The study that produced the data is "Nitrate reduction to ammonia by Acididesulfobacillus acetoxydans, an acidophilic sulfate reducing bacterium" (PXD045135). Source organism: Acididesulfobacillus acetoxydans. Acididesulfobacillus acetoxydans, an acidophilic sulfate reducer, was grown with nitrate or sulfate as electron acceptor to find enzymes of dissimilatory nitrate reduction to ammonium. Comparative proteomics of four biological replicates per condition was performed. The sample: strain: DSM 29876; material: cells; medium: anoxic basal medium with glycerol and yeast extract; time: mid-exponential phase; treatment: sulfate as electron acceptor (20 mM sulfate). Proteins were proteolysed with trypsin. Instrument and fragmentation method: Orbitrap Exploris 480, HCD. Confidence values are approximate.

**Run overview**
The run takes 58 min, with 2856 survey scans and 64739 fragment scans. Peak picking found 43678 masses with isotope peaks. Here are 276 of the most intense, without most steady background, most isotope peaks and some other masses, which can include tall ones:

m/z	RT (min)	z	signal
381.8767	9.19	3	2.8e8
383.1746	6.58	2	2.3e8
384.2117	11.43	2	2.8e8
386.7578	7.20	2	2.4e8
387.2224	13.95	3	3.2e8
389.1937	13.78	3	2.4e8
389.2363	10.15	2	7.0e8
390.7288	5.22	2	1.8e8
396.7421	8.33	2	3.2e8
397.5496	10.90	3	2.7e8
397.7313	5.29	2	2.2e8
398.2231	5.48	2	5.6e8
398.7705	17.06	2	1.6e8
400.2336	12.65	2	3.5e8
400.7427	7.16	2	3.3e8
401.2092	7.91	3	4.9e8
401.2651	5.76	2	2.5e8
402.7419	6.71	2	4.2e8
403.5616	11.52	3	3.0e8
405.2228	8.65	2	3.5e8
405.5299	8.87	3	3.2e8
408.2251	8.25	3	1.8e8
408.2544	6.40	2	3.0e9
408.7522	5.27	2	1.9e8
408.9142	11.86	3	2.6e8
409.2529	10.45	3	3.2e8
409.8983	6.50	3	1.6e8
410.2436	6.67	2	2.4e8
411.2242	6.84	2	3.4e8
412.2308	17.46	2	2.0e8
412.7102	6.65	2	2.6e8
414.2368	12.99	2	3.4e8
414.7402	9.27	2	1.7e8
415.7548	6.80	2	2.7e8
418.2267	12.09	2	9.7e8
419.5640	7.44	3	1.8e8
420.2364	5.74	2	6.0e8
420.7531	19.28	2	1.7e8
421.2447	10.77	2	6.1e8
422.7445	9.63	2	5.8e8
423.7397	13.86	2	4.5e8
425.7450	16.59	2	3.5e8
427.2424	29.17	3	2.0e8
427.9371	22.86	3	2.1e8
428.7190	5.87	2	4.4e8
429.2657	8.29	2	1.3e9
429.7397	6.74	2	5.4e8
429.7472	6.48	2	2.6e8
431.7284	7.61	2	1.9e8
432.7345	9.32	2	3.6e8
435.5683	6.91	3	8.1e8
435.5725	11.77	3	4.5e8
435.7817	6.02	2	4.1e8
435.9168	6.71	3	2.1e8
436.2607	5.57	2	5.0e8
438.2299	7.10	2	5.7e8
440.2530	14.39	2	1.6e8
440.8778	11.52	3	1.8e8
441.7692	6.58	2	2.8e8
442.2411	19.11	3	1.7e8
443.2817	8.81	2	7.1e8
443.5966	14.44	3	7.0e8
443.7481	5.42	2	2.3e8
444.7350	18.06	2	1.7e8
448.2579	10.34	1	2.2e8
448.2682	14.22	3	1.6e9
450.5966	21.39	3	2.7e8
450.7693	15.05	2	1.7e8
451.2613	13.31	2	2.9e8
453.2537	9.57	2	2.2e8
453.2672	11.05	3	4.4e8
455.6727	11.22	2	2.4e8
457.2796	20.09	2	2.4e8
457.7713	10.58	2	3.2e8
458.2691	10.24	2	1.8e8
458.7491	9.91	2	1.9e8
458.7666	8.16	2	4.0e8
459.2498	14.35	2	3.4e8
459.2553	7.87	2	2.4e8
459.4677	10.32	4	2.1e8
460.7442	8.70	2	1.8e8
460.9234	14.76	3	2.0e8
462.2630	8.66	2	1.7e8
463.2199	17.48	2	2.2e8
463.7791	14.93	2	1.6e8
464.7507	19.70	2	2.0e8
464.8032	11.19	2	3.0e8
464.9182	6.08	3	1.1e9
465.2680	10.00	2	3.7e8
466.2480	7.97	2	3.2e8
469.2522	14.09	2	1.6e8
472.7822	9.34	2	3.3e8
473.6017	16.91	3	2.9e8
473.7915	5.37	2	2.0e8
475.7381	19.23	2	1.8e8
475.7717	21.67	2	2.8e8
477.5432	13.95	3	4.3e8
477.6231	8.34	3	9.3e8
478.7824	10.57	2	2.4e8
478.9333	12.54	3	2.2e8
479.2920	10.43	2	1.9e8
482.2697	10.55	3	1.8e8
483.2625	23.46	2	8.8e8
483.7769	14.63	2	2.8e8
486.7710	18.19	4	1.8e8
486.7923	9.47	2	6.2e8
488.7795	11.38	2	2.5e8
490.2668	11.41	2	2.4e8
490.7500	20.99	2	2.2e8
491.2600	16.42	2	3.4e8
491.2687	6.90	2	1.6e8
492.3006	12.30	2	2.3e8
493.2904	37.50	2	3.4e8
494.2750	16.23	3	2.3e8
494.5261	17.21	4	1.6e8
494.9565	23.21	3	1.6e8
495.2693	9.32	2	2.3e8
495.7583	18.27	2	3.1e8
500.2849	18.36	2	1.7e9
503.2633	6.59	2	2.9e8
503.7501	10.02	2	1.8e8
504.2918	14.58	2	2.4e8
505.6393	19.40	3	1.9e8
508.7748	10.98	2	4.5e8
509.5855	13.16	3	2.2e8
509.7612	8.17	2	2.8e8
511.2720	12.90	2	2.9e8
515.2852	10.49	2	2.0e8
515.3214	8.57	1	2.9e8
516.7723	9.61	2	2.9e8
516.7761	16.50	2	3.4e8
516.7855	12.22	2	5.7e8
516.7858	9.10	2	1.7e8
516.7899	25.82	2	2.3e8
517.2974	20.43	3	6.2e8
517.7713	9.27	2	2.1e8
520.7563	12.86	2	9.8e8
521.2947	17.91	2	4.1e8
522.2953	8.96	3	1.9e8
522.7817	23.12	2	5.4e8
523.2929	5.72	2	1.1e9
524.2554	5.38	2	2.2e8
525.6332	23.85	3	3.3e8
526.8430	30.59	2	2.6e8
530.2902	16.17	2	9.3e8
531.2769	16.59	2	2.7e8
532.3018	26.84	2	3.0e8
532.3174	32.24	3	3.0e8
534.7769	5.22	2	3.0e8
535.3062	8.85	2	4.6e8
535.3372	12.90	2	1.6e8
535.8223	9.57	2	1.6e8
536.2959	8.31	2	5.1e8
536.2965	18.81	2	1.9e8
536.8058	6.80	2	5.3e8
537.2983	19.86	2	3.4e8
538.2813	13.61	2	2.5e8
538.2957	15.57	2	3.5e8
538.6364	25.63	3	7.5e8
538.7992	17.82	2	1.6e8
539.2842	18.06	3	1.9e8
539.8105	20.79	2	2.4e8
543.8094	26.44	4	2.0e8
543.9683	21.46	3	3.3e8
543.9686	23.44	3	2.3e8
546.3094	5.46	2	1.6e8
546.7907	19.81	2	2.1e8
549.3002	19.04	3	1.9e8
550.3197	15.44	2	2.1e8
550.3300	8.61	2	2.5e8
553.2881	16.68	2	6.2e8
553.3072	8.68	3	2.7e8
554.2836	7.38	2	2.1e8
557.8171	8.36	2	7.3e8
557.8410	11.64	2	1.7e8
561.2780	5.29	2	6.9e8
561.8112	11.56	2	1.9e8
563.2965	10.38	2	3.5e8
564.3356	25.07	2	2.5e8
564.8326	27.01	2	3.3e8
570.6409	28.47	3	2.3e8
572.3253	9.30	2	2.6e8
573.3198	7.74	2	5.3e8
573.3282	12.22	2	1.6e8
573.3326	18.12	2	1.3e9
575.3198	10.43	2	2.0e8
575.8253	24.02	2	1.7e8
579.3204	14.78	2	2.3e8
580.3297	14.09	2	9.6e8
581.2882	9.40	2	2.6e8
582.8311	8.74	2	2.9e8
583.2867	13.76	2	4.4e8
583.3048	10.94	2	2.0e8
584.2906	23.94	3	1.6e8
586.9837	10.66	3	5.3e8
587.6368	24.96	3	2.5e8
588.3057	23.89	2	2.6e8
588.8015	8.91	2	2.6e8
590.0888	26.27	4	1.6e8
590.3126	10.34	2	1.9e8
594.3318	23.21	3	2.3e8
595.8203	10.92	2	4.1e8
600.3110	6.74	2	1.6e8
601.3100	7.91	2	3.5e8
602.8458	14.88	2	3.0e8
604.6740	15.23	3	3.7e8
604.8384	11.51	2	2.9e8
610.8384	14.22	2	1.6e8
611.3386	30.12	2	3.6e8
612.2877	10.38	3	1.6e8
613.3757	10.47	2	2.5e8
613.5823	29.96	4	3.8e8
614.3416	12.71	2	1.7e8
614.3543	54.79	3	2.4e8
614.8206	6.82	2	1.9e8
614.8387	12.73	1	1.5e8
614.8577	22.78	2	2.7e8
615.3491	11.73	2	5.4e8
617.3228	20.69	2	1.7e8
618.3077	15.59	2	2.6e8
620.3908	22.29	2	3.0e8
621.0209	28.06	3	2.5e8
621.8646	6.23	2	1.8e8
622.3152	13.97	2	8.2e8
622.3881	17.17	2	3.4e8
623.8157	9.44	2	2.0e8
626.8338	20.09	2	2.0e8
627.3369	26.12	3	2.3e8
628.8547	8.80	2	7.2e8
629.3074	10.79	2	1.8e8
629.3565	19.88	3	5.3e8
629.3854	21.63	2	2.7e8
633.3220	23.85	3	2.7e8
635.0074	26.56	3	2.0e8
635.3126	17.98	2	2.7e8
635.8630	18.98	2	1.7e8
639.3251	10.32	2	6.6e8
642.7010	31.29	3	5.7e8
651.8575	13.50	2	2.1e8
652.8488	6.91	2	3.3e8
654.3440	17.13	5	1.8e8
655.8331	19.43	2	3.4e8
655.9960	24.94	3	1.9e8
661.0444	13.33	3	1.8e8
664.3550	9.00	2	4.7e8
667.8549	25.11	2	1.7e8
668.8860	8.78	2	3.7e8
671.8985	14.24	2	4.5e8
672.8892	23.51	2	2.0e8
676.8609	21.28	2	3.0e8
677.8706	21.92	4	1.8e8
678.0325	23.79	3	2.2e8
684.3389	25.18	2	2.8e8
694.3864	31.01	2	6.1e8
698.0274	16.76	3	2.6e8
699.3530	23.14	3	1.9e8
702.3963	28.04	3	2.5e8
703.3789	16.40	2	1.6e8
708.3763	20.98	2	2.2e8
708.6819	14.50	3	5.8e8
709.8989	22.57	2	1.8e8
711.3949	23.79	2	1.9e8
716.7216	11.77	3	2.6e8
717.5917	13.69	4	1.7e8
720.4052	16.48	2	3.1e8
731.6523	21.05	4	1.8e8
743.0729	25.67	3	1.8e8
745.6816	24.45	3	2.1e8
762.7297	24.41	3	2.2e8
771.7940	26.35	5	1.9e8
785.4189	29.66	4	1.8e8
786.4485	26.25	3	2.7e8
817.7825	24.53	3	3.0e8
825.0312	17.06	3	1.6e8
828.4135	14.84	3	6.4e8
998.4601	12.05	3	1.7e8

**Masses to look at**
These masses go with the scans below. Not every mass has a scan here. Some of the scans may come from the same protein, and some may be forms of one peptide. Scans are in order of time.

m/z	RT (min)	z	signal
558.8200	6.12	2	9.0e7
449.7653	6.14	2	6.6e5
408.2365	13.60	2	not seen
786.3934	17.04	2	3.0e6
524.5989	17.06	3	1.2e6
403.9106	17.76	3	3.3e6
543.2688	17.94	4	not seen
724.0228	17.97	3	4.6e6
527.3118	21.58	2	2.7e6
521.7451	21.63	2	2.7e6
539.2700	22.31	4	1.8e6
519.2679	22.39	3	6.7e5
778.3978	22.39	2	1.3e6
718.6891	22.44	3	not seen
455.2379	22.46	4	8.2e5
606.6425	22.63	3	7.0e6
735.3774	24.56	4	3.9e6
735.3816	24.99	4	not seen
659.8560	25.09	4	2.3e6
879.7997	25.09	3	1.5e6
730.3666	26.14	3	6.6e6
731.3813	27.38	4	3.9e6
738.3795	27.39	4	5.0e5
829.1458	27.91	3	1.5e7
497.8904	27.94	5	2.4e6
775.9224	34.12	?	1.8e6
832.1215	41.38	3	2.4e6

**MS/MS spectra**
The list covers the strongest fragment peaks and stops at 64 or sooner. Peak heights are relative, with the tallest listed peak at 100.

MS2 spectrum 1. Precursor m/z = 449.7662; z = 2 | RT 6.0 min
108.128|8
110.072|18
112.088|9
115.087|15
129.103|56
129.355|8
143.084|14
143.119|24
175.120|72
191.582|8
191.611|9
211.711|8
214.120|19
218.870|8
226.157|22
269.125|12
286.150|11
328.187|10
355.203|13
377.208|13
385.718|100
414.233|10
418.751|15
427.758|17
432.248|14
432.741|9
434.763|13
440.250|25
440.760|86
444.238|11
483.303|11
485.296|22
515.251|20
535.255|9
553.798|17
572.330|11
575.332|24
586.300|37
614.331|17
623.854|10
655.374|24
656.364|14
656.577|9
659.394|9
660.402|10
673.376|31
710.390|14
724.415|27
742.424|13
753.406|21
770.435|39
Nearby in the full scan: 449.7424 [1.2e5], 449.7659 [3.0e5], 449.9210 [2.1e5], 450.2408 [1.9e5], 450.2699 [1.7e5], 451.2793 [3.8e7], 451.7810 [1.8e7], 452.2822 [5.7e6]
What each peak is: 175.120 (y1 +R), 485.296 (y4 +PGR), 572.330 (y5 +S), 673.376 (y6 +T), 770.435 (y7 +P), 385.718 (y7++), 226.157 (b2 +KP), 414.233 (b4 +TS), 724.415 (b7 +PGR), 328.187 (y6-H2O++), 753.406 (y7-NH3), 377.208 (y7-NH3++), 440.760 (precursor-H2O++), 112.088 (immonium R-NH3)
Ranked matches:
- KPTSPGRR, near certain
From: Large ribosomal subunit protein uL2 (rplB, A0A8S0WLR4)

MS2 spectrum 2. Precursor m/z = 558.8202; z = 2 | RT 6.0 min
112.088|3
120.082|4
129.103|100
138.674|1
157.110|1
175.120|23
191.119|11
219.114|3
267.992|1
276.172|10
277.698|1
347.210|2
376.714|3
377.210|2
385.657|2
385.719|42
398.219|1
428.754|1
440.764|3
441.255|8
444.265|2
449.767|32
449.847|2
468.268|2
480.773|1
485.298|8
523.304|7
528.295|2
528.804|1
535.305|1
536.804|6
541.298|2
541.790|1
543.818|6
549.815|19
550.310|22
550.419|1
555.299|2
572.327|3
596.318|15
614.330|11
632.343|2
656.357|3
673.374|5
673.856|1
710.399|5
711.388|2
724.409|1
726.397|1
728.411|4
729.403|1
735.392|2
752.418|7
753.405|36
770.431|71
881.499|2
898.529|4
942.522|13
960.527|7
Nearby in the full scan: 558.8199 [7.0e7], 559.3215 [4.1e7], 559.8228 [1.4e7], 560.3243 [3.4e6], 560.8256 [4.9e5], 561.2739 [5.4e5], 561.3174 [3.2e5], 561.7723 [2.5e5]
Compared with scan 1, this peptide measures about 218.11 Da heavier. The two peak together, so the shorter may have broken off the longer in the ion source. Recurring here: that scan's y1, y4, y5, y6, y7 and y7++. Shifted by that mass: scan 1's b2 to 444.265 (b4 here), b4 to 632.343 (b6 here), b7 to 942.522 (b9 here).
What each peak is: 175.120 (y1 +R), 485.298 (y4 +PGR), 572.327 (y5 +S), 673.374 (y6 +T), 770.431 (y7 +P), 385.719 (y7++), 898.529 (y8 +K), 449.767 (y8++), 523.304 (y9++ +F), 219.114 (b2 +AF), 347.210 (b3 +K), 444.265 (b4 +P), 632.343 (b6 +TS), 729.403 (b7 +P), 942.522 (b9 +GR), 157.110 (y1-H2O), 468.268 (y4-NH3), 555.299 (y5-NH3), 656.357 (y6-NH3), 752.418 (y7-H2O), 753.405 (y7-NH3), 376.714 (y7-H2O++), 377.210 (y7-NH3++), 881.499 (y8-NH3), 440.764 (y8-H2O++), 441.255 (y8-NH3++), 614.330 (b6-H2O), 711.388 (b7-H2O), 191.119 (a2), 549.815 (precursor-H2O++), 550.310 (precursor-NH3++), 276.172 (internal-FK), 398.219 (internal-SPGR), 596.318 (internal-PTSPGR), 112.088 (immonium R-NH3), 120.082 (immonium F)
Ranked matches:
- AFKPTSPGRR, near certain
From: Large ribosomal subunit protein uL2 (rplB, A0A8S0WLR4)

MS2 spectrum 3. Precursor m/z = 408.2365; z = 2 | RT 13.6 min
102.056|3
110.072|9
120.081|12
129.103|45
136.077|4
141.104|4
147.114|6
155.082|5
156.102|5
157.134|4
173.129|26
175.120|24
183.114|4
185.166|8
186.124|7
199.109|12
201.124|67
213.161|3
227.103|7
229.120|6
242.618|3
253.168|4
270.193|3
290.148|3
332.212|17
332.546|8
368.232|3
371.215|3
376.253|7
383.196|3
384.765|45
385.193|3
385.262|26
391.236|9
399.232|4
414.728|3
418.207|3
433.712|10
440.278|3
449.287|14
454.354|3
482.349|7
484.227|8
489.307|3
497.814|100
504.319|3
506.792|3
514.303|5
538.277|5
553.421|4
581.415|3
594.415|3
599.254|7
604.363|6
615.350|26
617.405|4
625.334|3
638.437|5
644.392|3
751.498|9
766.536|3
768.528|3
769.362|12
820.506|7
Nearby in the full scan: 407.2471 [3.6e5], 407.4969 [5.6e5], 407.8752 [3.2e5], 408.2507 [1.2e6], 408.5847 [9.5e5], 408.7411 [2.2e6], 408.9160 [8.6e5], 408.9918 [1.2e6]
What each peak is: 175.120 (y1 +R), 385.262 (y3 +PL), 514.303 (y4 +E), 615.350 (y5 +T), 201.124 (b2 +SL), 368.232 (y3-NH3), 183.114 (b2-H2O), 173.129 (a2), 399.232 (precursor-H2O++), 102.056 (immonium E)
Ranked matches:
- SLTEPLR, very likely
From: Large ribosomal subunit protein uL2 (rplB, A0A8S0WLR4)
Apparently also in the isolation window: IRVLVGKPGLDGHDR (4+), giving 270.193 (b2), 290.148 (y2), 482.349 (b4), 484.227 (y4), 581.415 (b5), 599.254 (y5), 638.437 (b6), 766.536 (b7), 769.362 (y7)

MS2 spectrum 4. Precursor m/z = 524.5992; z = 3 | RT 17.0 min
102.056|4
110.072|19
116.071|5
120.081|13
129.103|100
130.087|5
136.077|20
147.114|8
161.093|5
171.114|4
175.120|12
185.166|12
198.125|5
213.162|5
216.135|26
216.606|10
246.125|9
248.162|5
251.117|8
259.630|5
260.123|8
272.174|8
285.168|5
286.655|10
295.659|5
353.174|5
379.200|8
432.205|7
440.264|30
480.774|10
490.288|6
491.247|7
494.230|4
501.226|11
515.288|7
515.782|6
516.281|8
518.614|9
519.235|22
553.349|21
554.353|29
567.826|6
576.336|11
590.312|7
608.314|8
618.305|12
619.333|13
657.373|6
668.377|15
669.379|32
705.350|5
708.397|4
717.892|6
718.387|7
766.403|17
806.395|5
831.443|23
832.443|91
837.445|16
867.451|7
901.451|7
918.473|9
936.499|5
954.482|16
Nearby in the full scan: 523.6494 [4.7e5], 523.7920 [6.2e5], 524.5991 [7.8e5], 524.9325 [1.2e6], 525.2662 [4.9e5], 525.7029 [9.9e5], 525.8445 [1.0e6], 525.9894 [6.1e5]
What each peak is: 147.114 (y1 +K), 248.162 (y2 +T), 490.288 (y4 +EI), 619.333 (y5 +E), 766.403 (y6 +F), 867.451 (y7 +T), 954.482 (y8 +S), 285.168 (b2 +RQ), 432.205 (b3 +M[+15.9949]), 216.606 (b3++), 519.235 (b4 +S), 260.123 (b4++), 618.305 (b5 +V), 353.174 (b6++ +S), 806.395 (b7 +T), 129.103 (y1-H2O), 130.087 (y1-NH3), 116.071 (y2-NH3++), 501.226 (b4-H2O), 251.117 (b4-H2O++), 590.312 (a5), 102.056 (immonium E), 120.081 (immonium F)
Ranked matches:
- RQM[+15.9949]SVSTFEEITK, near certain
From: Large ribosomal subunit protein uL2 (rplB, A0A8S0WLR4)

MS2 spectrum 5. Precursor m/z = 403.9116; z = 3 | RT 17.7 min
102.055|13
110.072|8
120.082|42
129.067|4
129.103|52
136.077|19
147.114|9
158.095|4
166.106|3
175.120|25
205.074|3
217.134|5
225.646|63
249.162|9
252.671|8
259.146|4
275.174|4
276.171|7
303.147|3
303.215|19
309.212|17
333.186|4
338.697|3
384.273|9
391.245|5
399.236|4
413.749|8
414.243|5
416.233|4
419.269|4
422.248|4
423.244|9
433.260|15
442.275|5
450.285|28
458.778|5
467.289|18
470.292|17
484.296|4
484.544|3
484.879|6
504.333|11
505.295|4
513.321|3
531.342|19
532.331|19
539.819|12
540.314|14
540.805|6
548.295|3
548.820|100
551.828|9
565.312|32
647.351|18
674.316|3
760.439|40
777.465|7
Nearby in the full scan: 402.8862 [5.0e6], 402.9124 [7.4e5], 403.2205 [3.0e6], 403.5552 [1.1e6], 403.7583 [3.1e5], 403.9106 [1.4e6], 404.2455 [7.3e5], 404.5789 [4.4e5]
What each peak is: 175.120 (y1 +R), 303.215 (y2 +K), 450.285 (y3 +F), 225.646 (y3++), 565.312 (y4 +D), 777.465 (y6 +VI), 467.289 (y7++ +R), 548.820 (y8++ +Y), 433.260 (b3 +LYR), 217.134 (b3++), 532.331 (b4 +V), 760.439 (b6 +ID), 158.095 (y1-NH3), 458.778 (y7-NH3++), 539.819 (y8-H2O++), 259.146 (b2-H2O), 416.233 (b3-NH3), 249.162 (a2), 504.333 (a4), 276.171 (internal-FK), 120.082 (immonium F), 136.077 (immonium Y)
Ranked matches:
- LYRVIDFKR, near certain
From: Large ribosomal subunit protein uL2 (rplB, A0A8S0WLR4)

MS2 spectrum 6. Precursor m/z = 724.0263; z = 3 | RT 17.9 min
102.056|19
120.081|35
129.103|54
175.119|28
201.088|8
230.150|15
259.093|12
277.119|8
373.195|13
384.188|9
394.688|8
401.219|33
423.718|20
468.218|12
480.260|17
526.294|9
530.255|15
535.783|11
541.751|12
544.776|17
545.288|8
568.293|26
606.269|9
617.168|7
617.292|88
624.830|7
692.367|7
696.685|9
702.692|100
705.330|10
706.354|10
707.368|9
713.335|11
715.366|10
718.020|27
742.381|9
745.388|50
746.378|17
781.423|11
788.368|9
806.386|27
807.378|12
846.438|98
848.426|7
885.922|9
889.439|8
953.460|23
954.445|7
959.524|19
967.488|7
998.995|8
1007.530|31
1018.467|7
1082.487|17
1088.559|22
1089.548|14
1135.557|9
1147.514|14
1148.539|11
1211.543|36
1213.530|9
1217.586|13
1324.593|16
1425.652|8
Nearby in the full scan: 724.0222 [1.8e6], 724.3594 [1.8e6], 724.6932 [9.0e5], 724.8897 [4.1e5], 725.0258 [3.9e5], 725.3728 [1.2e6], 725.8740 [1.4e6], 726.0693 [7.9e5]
Against scan 4, this peptide measures about 598.28 Da heavier. The peaks in common include scan 4's b7. Shifted by that mass: that scan's y1 to 745.388 (y6 here), y2 to 846.438 (y7 here), y4 to 1088.559 (y9 here).
What each peak is: 175.119 (y1 +R), 401.219 (y3 +PE), 530.255 (y4 +E), 617.292 (y5 +S), 745.388 (y6 +K), 373.195 (y6++), 846.438 (y7 +T), 423.718 (y7++), 959.524 (y8 +I), 480.260 (y8++), 1088.559 (y9 +E), 544.776 (y9++), 1217.586 (y10 +E), 705.330 (b6), 806.386 (b7 +T), 953.460 (b8 +F), 1082.487 (b9 +E), 541.751 (b9++), 1211.543 (b10 +E), 606.269 (b10++), 1425.652 (b12 +IT), 713.335 (b12++), 384.188 (y3-NH3), 535.783 (y9-H2O++), 742.381 (b7-CH4SO), 788.368 (b7-H2O), 394.688 (b7-H2O++), 468.218 (b8-H2O++), 702.692 (precursor-CH4SO+++), 718.020 (precursor-H2O+++), 230.150 (internal-TK), 259.093 (internal-EE), 277.119 (internal-FE), 102.056 (immonium E), 120.081 (immonium F)
Ranked matches:
- RQM[+15.9949]SVSTFEEITKSEPER, near certain
From: Large ribosomal subunit protein uL2 (rplB, A0A8S0WLR4)

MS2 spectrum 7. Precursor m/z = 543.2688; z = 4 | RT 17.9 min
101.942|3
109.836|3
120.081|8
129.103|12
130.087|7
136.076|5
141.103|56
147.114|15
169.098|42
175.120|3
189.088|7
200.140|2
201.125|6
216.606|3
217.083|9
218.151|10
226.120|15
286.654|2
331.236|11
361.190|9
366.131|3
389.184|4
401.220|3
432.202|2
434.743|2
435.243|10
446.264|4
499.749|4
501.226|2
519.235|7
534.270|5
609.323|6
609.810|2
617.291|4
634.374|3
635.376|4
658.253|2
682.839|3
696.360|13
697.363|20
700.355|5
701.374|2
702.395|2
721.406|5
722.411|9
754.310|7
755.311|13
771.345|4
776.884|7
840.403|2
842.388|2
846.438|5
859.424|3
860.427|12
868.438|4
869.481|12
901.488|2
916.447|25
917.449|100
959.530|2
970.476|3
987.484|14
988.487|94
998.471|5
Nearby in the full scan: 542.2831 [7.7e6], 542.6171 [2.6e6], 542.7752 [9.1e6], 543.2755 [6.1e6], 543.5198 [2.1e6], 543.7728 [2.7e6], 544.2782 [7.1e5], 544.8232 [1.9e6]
Same neutral mass as scan 6, in a different charge state and at about the same time. Shared peaks include that scan's y1, y3, y5, y7 and y8.
What each peak is: 175.120 (y1 +R), 401.220 (y3 +PE), 617.291 (y5 +SE), 846.438 (y7 +TK), 959.530 (y8 +I), 682.839 (y11++ +FEE), 776.884 (y13++ +ST), 432.202 (b3 +RQM[+15.9949]), 216.606 (b3++), 519.235 (b4 +S), 998.471 (b17++), 501.226 (b4-H2O), 120.081 (immonium F)
Ranked matches:
- RQM[+15.9949]SVSTFEEITKSEPER, very likely
From: Large ribosomal subunit protein uL2 (rplB, A0A8S0WLR4)

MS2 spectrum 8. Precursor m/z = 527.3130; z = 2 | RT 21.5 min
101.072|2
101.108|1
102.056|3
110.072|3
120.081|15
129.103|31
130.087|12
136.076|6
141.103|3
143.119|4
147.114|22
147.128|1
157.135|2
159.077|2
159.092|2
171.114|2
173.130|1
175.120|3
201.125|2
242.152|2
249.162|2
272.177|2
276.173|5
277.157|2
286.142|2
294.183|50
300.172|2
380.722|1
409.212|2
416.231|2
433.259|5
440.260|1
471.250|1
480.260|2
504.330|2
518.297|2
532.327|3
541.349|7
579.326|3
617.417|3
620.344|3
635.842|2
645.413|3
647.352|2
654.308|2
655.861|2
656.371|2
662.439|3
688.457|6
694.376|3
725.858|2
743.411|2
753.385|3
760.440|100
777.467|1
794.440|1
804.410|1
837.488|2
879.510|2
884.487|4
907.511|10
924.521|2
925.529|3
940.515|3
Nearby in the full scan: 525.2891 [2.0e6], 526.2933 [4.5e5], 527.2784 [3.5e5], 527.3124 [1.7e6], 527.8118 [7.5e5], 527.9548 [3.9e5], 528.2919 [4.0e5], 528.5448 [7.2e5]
Against scan 5, the neutral mass is about 156.10 Da lighter. Recurring here: that scan's b3, b4 and b6. Shifted by that mass: scan 5's y2 to 147.114 (y1 here), y3 to 294.183 (y2 here), y4 to 409.212 (y3 here).
What each peak is: 147.114 (y1 +K), 294.183 (y2 +F), 409.212 (y3 +D), 777.467 (y6 +RVI), 277.157 (b2 +LY), 433.259 (b3 +R), 532.327 (b4 +V), 645.413 (b5 +I), 760.440 (b6 +D), 380.722 (b6++), 907.511 (b7 +F), 129.103 (y1-H2O), 130.087 (y1-NH3), 276.173 (y2-H2O), 416.231 (b3-NH3), 743.411 (b6-NH3), 249.162 (a2), 504.330 (a4), 617.417 (a5), 879.510 (a7), 101.108 (immonium K), 120.081 (immonium F), 136.076 (immonium Y)
Ranked matches:
- LYRVIDFK, near certain
From: Large ribosomal subunit protein uL2 (rplB, A0A8S0WLR4)

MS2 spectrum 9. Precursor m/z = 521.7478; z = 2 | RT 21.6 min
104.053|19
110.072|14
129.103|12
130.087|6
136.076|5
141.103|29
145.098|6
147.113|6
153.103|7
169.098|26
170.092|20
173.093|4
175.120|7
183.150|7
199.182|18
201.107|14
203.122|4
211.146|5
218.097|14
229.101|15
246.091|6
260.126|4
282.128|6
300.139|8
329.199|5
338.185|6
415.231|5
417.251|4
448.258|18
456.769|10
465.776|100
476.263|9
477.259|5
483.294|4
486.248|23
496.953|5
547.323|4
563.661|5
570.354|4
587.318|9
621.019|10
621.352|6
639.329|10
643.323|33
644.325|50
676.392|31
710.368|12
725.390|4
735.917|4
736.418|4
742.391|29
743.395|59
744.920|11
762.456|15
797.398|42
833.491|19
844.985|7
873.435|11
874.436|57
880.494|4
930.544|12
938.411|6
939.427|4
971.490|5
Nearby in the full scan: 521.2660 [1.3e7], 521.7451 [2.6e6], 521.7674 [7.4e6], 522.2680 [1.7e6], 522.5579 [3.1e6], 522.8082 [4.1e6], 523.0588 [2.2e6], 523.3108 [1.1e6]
What each peak is: 175.120 (y1 +R), 329.199 (y3 +GP), 476.263 (y4 +F), 639.329 (y5 +Y), 710.368 (y6 +A), 797.398 (y7 +S), 246.091 (b2 +NM), 218.097 (a2), 104.053 (immonium M), 136.076 (immonium Y)
Ranked matches:
- NMSAYFGPR, very likely
From: Beta-lactamase domain protein (DEACI_2376, A0A8S0W8B6)
Apparently also in the isolation window: APMVGTFYR (2+), giving 169.098 (b2), 300.139 (b3), 338.185 (y2), 643.323 (y5), 742.391 (y6), 873.435 (y7)

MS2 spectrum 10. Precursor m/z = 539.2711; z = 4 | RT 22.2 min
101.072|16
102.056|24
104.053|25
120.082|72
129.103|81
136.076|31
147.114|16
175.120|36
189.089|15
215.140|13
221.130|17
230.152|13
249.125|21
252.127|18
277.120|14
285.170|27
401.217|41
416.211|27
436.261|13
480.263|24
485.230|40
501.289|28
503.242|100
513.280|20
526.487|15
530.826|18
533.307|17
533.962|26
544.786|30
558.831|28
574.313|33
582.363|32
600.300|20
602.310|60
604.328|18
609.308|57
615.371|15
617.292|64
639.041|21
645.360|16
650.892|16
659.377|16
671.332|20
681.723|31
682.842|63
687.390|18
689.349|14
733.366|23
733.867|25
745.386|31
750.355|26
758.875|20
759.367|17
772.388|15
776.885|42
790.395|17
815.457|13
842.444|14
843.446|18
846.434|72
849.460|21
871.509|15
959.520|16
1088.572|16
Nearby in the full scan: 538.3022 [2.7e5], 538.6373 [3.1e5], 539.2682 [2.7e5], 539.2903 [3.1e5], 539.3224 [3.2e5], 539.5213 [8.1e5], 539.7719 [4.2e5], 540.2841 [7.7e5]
Relative to scan 7, the neutral mass is about 15.99 Da lighter. The peaks in common include scan 7's y1, y3, y5, y7, y8, y11++ and y13++. Shifted by that mass: scan 7's b3 to 416.211, b4 to 503.242.
What each peak is: 175.120 (y1 +R), 401.217 (y3 +PE), 617.292 (y5 +SE), 745.386 (y6 +K), 846.434 (y7 +T), 959.520 (y8 +I), 480.263 (y8++), 1088.572 (y9 +E), 544.786 (y9++), 609.308 (y10++ +E), 682.842 (y11++ +F), 733.366 (y12++ +T), 776.885 (y13++ +S), 285.170 (b2 +RQ), 416.211 (b3 +M), 503.242 (b4 +S), 252.127 (b4++), 602.310 (b5 +V), 689.349 (b6 +S), 790.395 (b7 +T), 600.300 (y10-H2O++), 485.230 (b4-H2O), 671.332 (b6-H2O), 772.388 (b7-H2O), 574.313 (a5), 189.089 (internal-ST), 215.140 (internal-IT), 221.130 (internal-TF-CO), 230.152 (internal-TK), 249.125 (internal-TF), 277.120 (internal-FE), 101.072 (immonium Q), 102.056 (immonium E), 104.053 (immonium M), 120.082 (immonium F), 733.867 (y12++ 13C)
Ranked matches:
- RQMSVSTFEEITKSEPER, near certain
From: Large ribosomal subunit protein uL2 (rplB, A0A8S0WLR4)

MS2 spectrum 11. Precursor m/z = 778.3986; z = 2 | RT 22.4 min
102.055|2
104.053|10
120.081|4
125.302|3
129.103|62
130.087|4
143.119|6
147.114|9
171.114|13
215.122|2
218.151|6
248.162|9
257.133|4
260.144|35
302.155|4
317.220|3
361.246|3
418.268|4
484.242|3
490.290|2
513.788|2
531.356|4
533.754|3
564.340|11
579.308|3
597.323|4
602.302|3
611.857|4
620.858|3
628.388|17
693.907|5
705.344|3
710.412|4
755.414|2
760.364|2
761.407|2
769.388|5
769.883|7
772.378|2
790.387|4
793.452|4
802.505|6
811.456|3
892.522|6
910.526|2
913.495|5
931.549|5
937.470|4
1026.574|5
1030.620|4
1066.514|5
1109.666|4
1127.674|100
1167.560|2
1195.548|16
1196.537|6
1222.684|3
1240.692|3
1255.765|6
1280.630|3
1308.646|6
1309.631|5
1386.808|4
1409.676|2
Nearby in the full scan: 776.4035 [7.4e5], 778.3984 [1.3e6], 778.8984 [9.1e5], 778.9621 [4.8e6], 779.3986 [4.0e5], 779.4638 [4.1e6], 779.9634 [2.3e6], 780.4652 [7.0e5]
Compared with scan 4, the neutral mass is about 15.99 Da lighter. Recurring here: scan 4's y1, y2 and y4. Moved by the same mass: that scan's b5 to 602.302, b7 to 790.387.
What each peak is: 147.114 (y1 +K), 248.162 (y2 +T), 361.246 (y3 +I), 490.290 (y4 +E), 602.302 (b5), 790.387 (b7 +ST), 937.470 (b8 +F), 1066.514 (b9 +E), 533.754 (b9++), 1195.548 (b10 +E), 1308.646 (b11 +I), 1409.676 (b12 +T), 705.344 (b12++), 129.103 (y1-H2O), 130.087 (y1-NH3), 772.378 (b7-H2O), 1167.560 (a10), 1280.630 (a11), 769.388 (precursor-H2O++), 769.883 (precursor-NH3++), 102.055 (immonium E), 104.053 (immonium M), 120.081 (immonium F)
Ranked matches:
- RQMSVSTFEEITK, near certain
From: Large ribosomal subunit protein uL2 (rplB, A0A8S0WLR4)
Apparently also in the isolation window: AVMKPVEGTILTVAK (2+), giving 171.114 (b2), 218.151 (y2), 302.155 (b3), 317.220 (y3), 418.268 (y4), 531.356 (y5), 755.414 (b7), 802.505 (y8), 931.549 (y9), 1026.574 (b10), 1030.620 (y10), 1127.674 (y11), 1255.765 (y12), 1386.808 (y13)

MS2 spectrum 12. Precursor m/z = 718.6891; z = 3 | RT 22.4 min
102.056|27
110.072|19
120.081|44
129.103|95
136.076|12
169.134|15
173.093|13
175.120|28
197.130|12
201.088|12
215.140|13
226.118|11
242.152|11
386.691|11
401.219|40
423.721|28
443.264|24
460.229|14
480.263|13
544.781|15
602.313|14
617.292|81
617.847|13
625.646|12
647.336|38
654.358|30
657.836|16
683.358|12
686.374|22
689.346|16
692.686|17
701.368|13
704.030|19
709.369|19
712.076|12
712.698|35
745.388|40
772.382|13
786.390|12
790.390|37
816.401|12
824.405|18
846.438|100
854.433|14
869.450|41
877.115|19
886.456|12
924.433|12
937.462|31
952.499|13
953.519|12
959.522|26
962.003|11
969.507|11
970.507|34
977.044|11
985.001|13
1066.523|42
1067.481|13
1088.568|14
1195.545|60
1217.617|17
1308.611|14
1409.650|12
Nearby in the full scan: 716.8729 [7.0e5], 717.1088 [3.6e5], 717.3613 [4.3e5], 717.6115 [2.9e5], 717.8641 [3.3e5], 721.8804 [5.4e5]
The same neutral mass as scan 10, in a different charge state and at about the same time. The peaks in common include scan 10's y3, y5, y6, y7, y8, y8++, y9 and y9++.
What each peak is: 175.120 (y1 +R), 401.219 (y3 +PE), 617.292 (y5 +SE), 745.388 (y6 +K), 846.438 (y7 +T), 423.721 (y7++), 959.522 (y8 +I), 480.263 (y8++), 1088.568 (y9 +E), 544.781 (y9++), 1217.617 (y10 +E), 602.313 (b5), 689.346 (b6 +S), 790.390 (b7 +T), 937.462 (b8 +F), 1066.523 (b9 +E), 1195.545 (b10 +E), 772.382 (b7-H2O), 386.691 (b7-H2O++), 460.229 (b8-H2O++), 712.698 (precursor-H2O+++), 197.130 (internal-IT-H2O), 215.140 (internal-IT), 102.056 (immonium E), 120.081 (immonium F)
Ranked matches:
- RQMSVSTFEEITKSEPER, near certain
From: Large ribosomal subunit protein uL2 (rplB, A0A8S0WLR4)

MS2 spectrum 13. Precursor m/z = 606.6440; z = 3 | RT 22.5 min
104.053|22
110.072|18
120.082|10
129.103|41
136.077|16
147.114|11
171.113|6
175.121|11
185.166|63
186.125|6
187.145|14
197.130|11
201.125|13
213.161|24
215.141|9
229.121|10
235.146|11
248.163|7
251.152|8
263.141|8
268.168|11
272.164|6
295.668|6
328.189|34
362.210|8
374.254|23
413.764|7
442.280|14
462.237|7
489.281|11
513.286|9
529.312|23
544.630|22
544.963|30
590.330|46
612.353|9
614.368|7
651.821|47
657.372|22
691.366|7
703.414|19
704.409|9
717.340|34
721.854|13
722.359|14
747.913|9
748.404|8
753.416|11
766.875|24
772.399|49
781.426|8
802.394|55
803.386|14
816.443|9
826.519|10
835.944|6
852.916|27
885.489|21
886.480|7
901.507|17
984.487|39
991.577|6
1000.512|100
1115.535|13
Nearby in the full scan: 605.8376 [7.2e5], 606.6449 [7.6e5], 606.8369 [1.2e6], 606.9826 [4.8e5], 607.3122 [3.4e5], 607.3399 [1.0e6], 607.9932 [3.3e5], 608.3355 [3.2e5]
What each peak is: 147.114 (y1 +K), 374.254 (y3 +AR), 489.281 (y4 +D), 590.330 (y5 +T), 295.668 (y5++), 703.414 (y6 +L), 263.141 (b2 +VY), 513.286 (b4 +IH), 612.353 (b5 +V), 984.487 (b9), 1115.535 (b10 +M), 129.103 (y1-H2O), 816.443 (y7-H2O), 235.146 (a2), 104.053 (immonium M), 110.072 (immonium H), 136.077 (immonium Y)
Ranked matches:
- VYIHVADADMLTDARK, very likely
From: Beta-lactamase domain protein (DEACI_2376, A0A8S0W8B6)
Apparently also in the isolation window: VIDIDQSPIGR (2+), giving 175.121 (y1), 213.161 (b2), 328.189 (b3), 442.280 (y4), 529.312 (y5), 657.372 (y6), 772.399 (y7), 885.489 (y8), 1000.512 (y9)

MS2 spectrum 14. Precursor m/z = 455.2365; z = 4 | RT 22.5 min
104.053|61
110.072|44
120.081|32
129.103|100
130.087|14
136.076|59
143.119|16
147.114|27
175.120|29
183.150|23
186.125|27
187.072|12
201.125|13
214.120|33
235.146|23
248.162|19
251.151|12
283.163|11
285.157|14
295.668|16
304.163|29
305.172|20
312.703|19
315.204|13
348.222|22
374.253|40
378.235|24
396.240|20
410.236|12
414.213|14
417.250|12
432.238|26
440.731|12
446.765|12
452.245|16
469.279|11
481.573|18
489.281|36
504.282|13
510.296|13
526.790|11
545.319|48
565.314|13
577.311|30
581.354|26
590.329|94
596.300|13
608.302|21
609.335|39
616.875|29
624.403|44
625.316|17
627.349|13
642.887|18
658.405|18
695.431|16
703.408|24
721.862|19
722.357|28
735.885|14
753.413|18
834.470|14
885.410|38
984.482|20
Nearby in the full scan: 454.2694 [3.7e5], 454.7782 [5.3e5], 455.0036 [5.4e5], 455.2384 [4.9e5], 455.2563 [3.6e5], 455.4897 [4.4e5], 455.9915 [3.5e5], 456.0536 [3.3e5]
The same neutral mass as scan 13, in a different charge state and at about the same time. Shared peaks include scan 13's b9, y1, y3, y4, y5, y5++ and y6.
What each peak is: 147.114 (y1 +K), 374.253 (y3 +AR), 489.281 (y4 +D), 590.329 (y5 +T), 295.668 (y5++), 703.408 (y6 +L), 721.862 (y13++), 481.573 (y13+++), 984.482 (b9), 129.103 (y1-H2O), 130.087 (y1-NH3), 235.146 (a2), 414.213 (internal-YIH), 104.053 (immonium M), 110.072 (immonium H), 136.076 (immonium Y), 722.357 (y13++ 13C)
Ranked matches:
- VYIHVADADMLTDARK, very likely
From: Beta-lactamase domain protein (DEACI_2376, A0A8S0W8B6)

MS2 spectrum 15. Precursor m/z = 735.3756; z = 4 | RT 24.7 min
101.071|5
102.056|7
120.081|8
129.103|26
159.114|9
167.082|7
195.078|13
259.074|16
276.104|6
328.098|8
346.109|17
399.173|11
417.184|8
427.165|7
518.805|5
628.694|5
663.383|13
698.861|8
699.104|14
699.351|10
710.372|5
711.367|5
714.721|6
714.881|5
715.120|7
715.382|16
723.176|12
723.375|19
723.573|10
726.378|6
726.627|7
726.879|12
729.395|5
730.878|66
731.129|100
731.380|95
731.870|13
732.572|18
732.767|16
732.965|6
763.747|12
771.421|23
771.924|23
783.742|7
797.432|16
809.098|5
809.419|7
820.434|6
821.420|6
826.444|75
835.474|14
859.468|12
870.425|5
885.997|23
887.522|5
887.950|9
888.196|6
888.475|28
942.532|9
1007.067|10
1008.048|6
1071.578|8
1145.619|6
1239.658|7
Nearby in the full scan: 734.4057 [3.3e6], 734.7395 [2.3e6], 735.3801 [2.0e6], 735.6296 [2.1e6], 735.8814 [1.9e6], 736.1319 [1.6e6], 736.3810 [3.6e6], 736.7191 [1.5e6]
What each peak is: 663.383 (y11++), 771.421 (y13++ +SE), 835.474 (y14++ +K), 885.997 (y15++ +T), 942.532 (y16++ +I), 628.694 (y16+++), 1007.067 (y17++ +E), 1071.578 (y18++ +E), 714.721 (y18+++), 763.747 (y19+++ +F), 797.432 (y20+++ +T), 826.444 (y21+++ +S), 859.468 (y22+++ +V), 888.475 (y23+++ +S), 276.104 (b2 +QM[+15.9949]), 699.351 (b12++), 129.103 (y1-H2O), 259.074 (b2-NH3), 346.109 (b3-NH3), 101.071 (a1), 730.878 (precursor-H2O++++), 731.129 (precursor-NH3++++), 102.056 (immonium E), 120.081 (immonium F), 731.380 (precursor-NH3++++ 13C), 771.924 (y13++ 13C)
Ranked matches:
- QM[+15.9949]SVSTFEEITKSEPERSLTEPLRK, very likely
From: Large ribosomal subunit protein uL2 (rplB, A0A8S0WLR4)

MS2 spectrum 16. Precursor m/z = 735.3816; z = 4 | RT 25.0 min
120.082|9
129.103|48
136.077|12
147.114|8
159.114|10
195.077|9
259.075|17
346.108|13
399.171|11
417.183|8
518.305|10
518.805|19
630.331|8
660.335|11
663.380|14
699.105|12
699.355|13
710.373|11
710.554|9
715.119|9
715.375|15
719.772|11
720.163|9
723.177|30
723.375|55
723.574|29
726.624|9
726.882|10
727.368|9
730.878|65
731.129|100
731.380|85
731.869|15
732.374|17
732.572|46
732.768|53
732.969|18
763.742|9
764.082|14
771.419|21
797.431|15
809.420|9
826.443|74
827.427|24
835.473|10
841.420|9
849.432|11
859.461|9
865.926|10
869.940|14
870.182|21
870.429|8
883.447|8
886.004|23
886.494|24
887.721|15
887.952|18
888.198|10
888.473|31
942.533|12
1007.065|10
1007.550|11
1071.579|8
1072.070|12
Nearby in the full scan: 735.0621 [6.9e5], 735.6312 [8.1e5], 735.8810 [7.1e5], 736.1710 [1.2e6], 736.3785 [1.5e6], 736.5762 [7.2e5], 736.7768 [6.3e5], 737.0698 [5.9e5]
The same precursor as scan 15 and at about the same time. Shared peaks include that scan's y16++, y17++, y18++, y19+++, y20+++, y21+++, y22+++ and y23+++.
What each peak is: 147.114 (y1 +K), 663.380 (y11++), 771.419 (y13++ +SE), 835.473 (y14++ +K), 886.004 (y15++ +T), 942.533 (y16++ +I), 1007.065 (y17++ +E), 1071.579 (y18++ +E), 763.742 (y19+++ +F), 797.431 (y20+++ +T), 826.443 (y21+++ +S), 859.461 (y22+++ +V), 888.473 (y23+++ +S), 129.103 (y1-H2O), 259.075 (b2-NH3), 346.108 (b3-NH3), 730.878 (precursor-H2O++++), 731.129 (precursor-NH3++++), 120.082 (immonium F), 731.380 (precursor-NH3++++ 13C), 764.082 (y19+++ 13C)
Ranked matches:
- QM[+15.9949]SVSTFEEITKSEPERSLTEPLRK, near certain
From: Large ribosomal subunit protein uL2 (rplB, A0A8S0WLR4)

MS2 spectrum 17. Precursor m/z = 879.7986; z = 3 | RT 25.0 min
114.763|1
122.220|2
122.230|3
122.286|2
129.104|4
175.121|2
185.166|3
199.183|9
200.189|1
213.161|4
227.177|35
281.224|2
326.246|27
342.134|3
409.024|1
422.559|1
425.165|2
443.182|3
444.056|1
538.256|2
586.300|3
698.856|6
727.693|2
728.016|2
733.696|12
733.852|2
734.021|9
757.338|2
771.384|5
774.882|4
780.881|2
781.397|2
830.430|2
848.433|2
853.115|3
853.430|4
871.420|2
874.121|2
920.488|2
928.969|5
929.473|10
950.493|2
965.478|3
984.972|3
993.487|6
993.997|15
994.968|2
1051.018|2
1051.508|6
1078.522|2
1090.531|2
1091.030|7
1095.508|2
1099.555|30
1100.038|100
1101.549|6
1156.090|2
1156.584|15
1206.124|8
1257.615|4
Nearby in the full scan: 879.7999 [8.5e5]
What each peak is: none
Ranked matches: no confident match

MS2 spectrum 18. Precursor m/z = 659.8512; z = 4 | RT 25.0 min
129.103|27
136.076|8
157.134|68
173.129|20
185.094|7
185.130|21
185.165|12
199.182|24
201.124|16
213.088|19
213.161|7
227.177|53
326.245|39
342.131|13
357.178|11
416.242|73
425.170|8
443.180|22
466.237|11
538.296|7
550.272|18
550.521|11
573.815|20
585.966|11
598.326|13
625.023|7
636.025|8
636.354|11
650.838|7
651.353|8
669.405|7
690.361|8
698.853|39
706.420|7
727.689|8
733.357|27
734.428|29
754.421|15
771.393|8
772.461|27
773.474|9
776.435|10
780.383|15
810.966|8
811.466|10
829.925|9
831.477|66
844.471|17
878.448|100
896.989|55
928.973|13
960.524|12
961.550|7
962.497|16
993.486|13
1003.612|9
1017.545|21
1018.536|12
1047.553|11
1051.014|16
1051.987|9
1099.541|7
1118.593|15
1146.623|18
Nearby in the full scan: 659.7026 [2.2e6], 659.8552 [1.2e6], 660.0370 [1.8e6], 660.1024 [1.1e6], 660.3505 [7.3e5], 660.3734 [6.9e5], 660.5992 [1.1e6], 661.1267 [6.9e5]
What each peak is: 698.853 (y13++), 466.237 (y13+++), 780.383 (y14++ +Y), 829.925 (y15++ +V), 878.448 (y16++ +P), 585.966 (y16+++), 928.973 (y17++ +T), 993.486 (y18++ +E), 1051.014 (y19++ +D), 1099.541 (y20++ +P), 733.357 (y20+++), 227.177 (b2 +LL), 326.245 (b3 +V), 199.182 (a2), 342.131 (internal-PDE), 443.180 (internal-PDET), 136.076 (immonium Y)
Ranked matches:
- LLVLPDETPVYPGHGESTTIGRER, very likely
From: Beta-lactamase domain protein (DEACI_2376, A0A8S0W8B6)
Apparently also in the isolation window: ALGDIKSFKGEPPVRYLS (3+), giving 185.130 (b2), 357.178 (b4), 734.428 (y6), 831.477 (y7), 960.524 (y8), 1017.545 (y9), 1146.623 (b11)

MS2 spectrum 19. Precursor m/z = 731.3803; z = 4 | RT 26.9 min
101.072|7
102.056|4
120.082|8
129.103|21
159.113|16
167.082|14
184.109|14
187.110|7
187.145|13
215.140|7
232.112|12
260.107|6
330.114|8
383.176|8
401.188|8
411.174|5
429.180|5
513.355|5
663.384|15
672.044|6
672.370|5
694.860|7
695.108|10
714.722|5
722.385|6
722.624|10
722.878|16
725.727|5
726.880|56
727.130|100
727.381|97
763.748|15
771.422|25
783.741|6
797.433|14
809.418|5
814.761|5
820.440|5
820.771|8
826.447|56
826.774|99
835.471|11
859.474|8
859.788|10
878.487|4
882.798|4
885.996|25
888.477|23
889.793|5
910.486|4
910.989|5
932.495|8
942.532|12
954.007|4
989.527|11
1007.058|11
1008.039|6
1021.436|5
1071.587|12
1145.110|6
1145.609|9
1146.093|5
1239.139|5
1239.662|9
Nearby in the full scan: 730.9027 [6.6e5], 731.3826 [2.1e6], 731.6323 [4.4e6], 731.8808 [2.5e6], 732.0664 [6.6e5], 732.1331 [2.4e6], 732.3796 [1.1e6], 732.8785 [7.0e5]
Relative to scan 15, this peptide measures about 15.98 Da lighter. The peaks in common include scan 15's y17++, y18++, y18+++, y19+++, y20+++, y21+++, y22+++ and y23+++.
What each peak is: 513.355 (y4), 663.384 (y11++), 771.422 (y13++ +SE), 835.471 (y14++ +K), 885.996 (y15++ +T), 942.532 (y16++ +I), 1007.058 (y17++ +E), 1071.587 (y18++ +E), 714.722 (y18+++), 1145.110 (y19++ +F), 763.748 (y19+++), 797.433 (y20+++ +T), 1239.139 (y21++ +S), 826.447 (y21+++), 859.474 (y22+++ +V), 888.477 (y23+++ +S), 260.107 (b2 +QM), 129.103 (y1-H2O), 330.114 (b3-NH3), 429.180 (b4-NH3), 1021.436 (b9-H2O), 101.072 (a1), 232.112 (a2), 726.880 (precursor-H2O++++), 727.130 (precursor-NH3++++), 159.113 (internal-SV-CO), 187.110 (internal-SV), 187.145 (internal-IT-CO), 215.140 (internal-IT), 102.056 (immonium E), 120.082 (immonium F), 727.381 (precursor-NH3++++ 13C), 826.774 (y21+++ 13C), 1145.609 (y19++ 13C)
Ranked matches:
- QMSVSTFEEITKSEPERSLTEPLRK, near certain
From: Large ribosomal subunit protein uL2 (rplB, A0A8S0WLR4)

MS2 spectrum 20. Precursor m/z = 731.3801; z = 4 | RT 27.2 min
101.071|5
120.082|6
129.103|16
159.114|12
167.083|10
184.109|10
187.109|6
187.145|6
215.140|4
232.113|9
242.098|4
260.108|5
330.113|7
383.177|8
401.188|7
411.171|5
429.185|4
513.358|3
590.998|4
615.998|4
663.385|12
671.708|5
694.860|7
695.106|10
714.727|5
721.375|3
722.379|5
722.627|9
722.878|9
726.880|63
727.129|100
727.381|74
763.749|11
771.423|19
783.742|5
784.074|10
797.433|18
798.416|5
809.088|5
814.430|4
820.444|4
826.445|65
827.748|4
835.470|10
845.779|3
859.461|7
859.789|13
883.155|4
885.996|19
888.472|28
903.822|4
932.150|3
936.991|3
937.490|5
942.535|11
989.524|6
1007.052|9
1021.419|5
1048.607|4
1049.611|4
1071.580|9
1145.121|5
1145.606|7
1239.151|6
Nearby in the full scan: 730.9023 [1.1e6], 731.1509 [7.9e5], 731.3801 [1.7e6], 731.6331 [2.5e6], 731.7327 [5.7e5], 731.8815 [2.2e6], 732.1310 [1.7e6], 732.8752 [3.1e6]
Same precursor as scan 19 and at about the same time. Shared peaks include that scan's y18+++, y19++, y19+++, y20+++, y21++, y21+++, y22+++ and y23+++.
What each peak is: 513.358 (y4), 663.385 (y11++), 771.423 (y13++ +SE), 835.470 (y14++ +K), 885.996 (y15++ +T), 590.998 (y15+++), 942.535 (y16++ +I), 1007.052 (y17++ +E), 671.708 (y17+++), 1071.580 (y18++ +E), 714.727 (y18+++), 1145.121 (y19++ +F), 763.749 (y19+++), 797.433 (y20+++ +T), 1239.151 (y21++ +S), 826.445 (y21+++), 859.461 (y22+++ +V), 888.472 (y23+++ +S), 932.150 (y24+++ +M), 260.108 (b2 +QM), 129.103 (y1-H2O), 242.098 (b2-H2O), 330.113 (b3-NH3), 429.185 (b4-NH3), 101.071 (a1), 232.113 (a2), 726.880 (precursor-H2O++++), 727.129 (precursor-NH3++++), 159.114 (internal-SV-CO), 187.109 (internal-SV), 187.145 (internal-IT-CO), 215.140 (internal-IT), 120.082 (immonium F), 727.381 (precursor-NH3++++ 13C), 859.789 (y22+++ 13C)
Ranked matches:
- QMSVSTFEEITKSEPERSLTEPLRK, near certain
From: Large ribosomal subunit protein uL2 (rplB, A0A8S0WLR4)

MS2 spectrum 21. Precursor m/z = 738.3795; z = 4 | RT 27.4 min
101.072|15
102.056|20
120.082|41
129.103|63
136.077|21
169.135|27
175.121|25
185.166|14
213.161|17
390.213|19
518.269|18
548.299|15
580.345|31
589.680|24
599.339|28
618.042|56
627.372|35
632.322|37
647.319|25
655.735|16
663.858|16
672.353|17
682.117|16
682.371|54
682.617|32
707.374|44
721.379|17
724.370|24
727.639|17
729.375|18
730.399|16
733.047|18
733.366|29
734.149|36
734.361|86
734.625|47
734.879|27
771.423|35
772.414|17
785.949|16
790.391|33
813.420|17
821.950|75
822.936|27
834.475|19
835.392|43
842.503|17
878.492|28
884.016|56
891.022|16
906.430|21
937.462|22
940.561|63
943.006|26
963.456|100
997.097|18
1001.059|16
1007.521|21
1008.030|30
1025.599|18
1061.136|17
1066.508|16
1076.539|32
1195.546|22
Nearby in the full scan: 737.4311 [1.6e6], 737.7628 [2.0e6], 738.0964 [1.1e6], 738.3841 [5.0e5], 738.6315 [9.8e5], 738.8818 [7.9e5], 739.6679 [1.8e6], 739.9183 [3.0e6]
Against scan 10, the neutral mass is about 796.43 Da heavier. Shared peaks include that scan's b7 and y1. Shifted by that mass, divided by the ion's charge: scan 10's y8++ to 878.492 (y15++ here), y9++ to 943.006 (y16++ here), y10++ to 1007.521 (y17++ here).
What each peak is: 175.121 (y1 +R), 599.339 (y10++), 663.858 (y11++ +E), 707.374 (y12++ +S), 771.423 (y13++ +K), 821.950 (y14++ +T), 548.299 (y14+++), 878.492 (y15++ +I), 943.006 (y16++ +E), 1007.521 (y17++ +E), 790.391 (b7), 937.462 (b8 +F), 1066.508 (b9 +E), 1195.546 (b10 +E), 813.420 (y14-NH3++), 101.072 (immonium Q), 102.056 (immonium E), 120.082 (immonium F), 1008.030 (y17++ 13C)
Ranked matches:
- RQMSVSTFEEITKSEPERSLTEPLR, very likely
From: Large ribosomal subunit protein uL2 (rplB, A0A8S0WLR4)

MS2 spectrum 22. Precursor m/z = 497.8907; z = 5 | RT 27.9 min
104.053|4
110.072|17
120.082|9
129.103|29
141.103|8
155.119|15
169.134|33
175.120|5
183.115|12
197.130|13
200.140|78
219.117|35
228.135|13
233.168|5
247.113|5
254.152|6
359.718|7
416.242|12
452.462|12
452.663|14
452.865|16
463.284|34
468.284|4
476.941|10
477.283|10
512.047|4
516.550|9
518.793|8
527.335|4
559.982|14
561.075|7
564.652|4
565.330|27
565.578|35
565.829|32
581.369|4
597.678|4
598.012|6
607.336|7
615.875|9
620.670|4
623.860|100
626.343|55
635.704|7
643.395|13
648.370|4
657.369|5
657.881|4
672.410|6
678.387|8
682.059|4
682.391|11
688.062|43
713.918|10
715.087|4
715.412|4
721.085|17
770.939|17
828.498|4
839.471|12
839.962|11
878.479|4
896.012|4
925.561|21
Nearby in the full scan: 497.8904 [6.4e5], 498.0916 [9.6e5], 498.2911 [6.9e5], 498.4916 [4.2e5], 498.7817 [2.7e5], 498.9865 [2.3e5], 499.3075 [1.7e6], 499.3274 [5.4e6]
What each peak is: 175.120 (y1 +R), 643.395 (y6), 828.498 (y8 +GK), 925.561 (y9 +P), 463.284 (y9++), 527.335 (y10++ +K), 657.369 (y12++ +EM), 713.918 (y13++ +I), 770.939 (y14++ +N), 839.471 (y15++ +H), 559.982 (y15+++), 896.012 (y16++ +L), 597.678 (y16+++), 688.062 (y19+++ +GTL), 721.085 (y20+++ +V), 452.462 (y21^5 +P), 228.135 (b2 +NI), 648.370 (y12-H2O++), 678.387 (b7-NH3), 200.140 (a2), 254.152 (internal-PVG), 468.284 (internal-PVGTL), 581.369 (internal-PVGTLL), 104.053 (immonium M), 110.072 (immonium H), 452.663 (y21^5 13C), 452.865 (y21^5 13C2), 598.012 (y16+++ 13C)
Ranked matches:
- NIPVGTLLHNIEMKPGKGAQLVR, near certain
From: Large ribosomal subunit protein uL2 (rplB, A0A8S0WLR4)

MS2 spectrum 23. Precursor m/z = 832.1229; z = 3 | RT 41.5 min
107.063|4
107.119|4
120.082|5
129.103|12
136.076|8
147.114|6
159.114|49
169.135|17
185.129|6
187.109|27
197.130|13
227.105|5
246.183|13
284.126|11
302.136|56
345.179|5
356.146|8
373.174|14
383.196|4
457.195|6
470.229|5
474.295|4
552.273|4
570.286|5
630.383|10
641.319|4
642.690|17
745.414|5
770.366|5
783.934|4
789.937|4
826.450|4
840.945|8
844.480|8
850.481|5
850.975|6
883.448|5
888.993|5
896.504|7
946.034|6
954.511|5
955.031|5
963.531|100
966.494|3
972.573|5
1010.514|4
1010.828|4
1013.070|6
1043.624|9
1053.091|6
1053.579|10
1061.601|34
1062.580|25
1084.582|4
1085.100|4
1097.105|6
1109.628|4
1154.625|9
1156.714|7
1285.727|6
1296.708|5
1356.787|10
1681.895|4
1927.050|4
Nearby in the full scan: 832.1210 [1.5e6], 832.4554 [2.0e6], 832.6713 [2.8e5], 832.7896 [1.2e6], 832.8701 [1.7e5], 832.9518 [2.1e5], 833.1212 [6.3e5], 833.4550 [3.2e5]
What each peak is: none
Ranked matches: not identified

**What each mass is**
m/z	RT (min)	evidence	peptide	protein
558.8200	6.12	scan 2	AFKPTSPGRR	rplB
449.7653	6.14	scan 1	KPTSPGRR	rplB
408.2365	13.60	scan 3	SLTEPLR	rplB
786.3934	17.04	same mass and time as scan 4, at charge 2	RQM[+15.9949]SVSTFEEITK	rplB
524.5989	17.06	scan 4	RQM[+15.9949]SVSTFEEITK	rplB
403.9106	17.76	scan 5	LYRVIDFKR	rplB
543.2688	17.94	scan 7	RQM[+15.9949]SVSTFEEITKSEPER	rplB
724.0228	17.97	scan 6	RQM[+15.9949]SVSTFEEITKSEPER	rplB
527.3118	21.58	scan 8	LYRVIDFK	rplB
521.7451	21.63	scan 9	NMSAYFGPR	Beta-lactamase domain protein (A0A8S0W8B6)
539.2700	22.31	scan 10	RQMSVSTFEEITKSEPER	rplB
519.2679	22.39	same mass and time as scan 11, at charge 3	RQMSVSTFEEITK	rplB
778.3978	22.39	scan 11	RQMSVSTFEEITK	rplB
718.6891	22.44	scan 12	RQMSVSTFEEITKSEPER	rplB
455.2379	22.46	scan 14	VYIHVADADMLTDARK	Beta-lactamase domain protein (A0A8S0W8B6)
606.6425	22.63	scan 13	VYIHVADADMLTDARK	Beta-lactamase domain protein (A0A8S0W8B6)
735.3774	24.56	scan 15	QM[+15.9949]SVSTFEEITKSEPERSLTEPLRK	rplB
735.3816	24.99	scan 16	QM[+15.9949]SVSTFEEITKSEPERSLTEPLRK	rplB
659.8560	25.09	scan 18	LLVLPDETPVYPGHGESTTIGRER	Beta-lactamase domain protein (A0A8S0W8B6)
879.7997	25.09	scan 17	unassigned	-
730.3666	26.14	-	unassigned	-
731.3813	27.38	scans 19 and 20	QMSVSTFEEITKSEPERSLTEPLRK	rplB
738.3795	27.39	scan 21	RQMSVSTFEEITKSEPERSLTEPLR	rplB
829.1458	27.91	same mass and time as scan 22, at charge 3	NIPVGTLLHNIEMKPGKGAQLVR	rplB
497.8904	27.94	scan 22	NIPVGTLLHNIEMKPGKGAQLVR	rplB
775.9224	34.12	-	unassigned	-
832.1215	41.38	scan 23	unassigned	-

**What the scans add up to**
- Scans 1, 2, 3, 4, 5, 6, 7, 8, 10, 11, 12, 15, 16, 19, 20, 21 and 22: 10 peptides of Large ribosomal subunit protein uL2 (rplB, A0A8S0WLR4). These scans cover residues 5-39, 61-69 and 134-156 of its 275 residues.
- Scans 9, 13, 14 and 18: 3 peptides of Beta-lactamase domain protein (DEACI_2376, A0A8S0W8B6). These scans cover residues 75-99 and 175-198 of its 204 residues.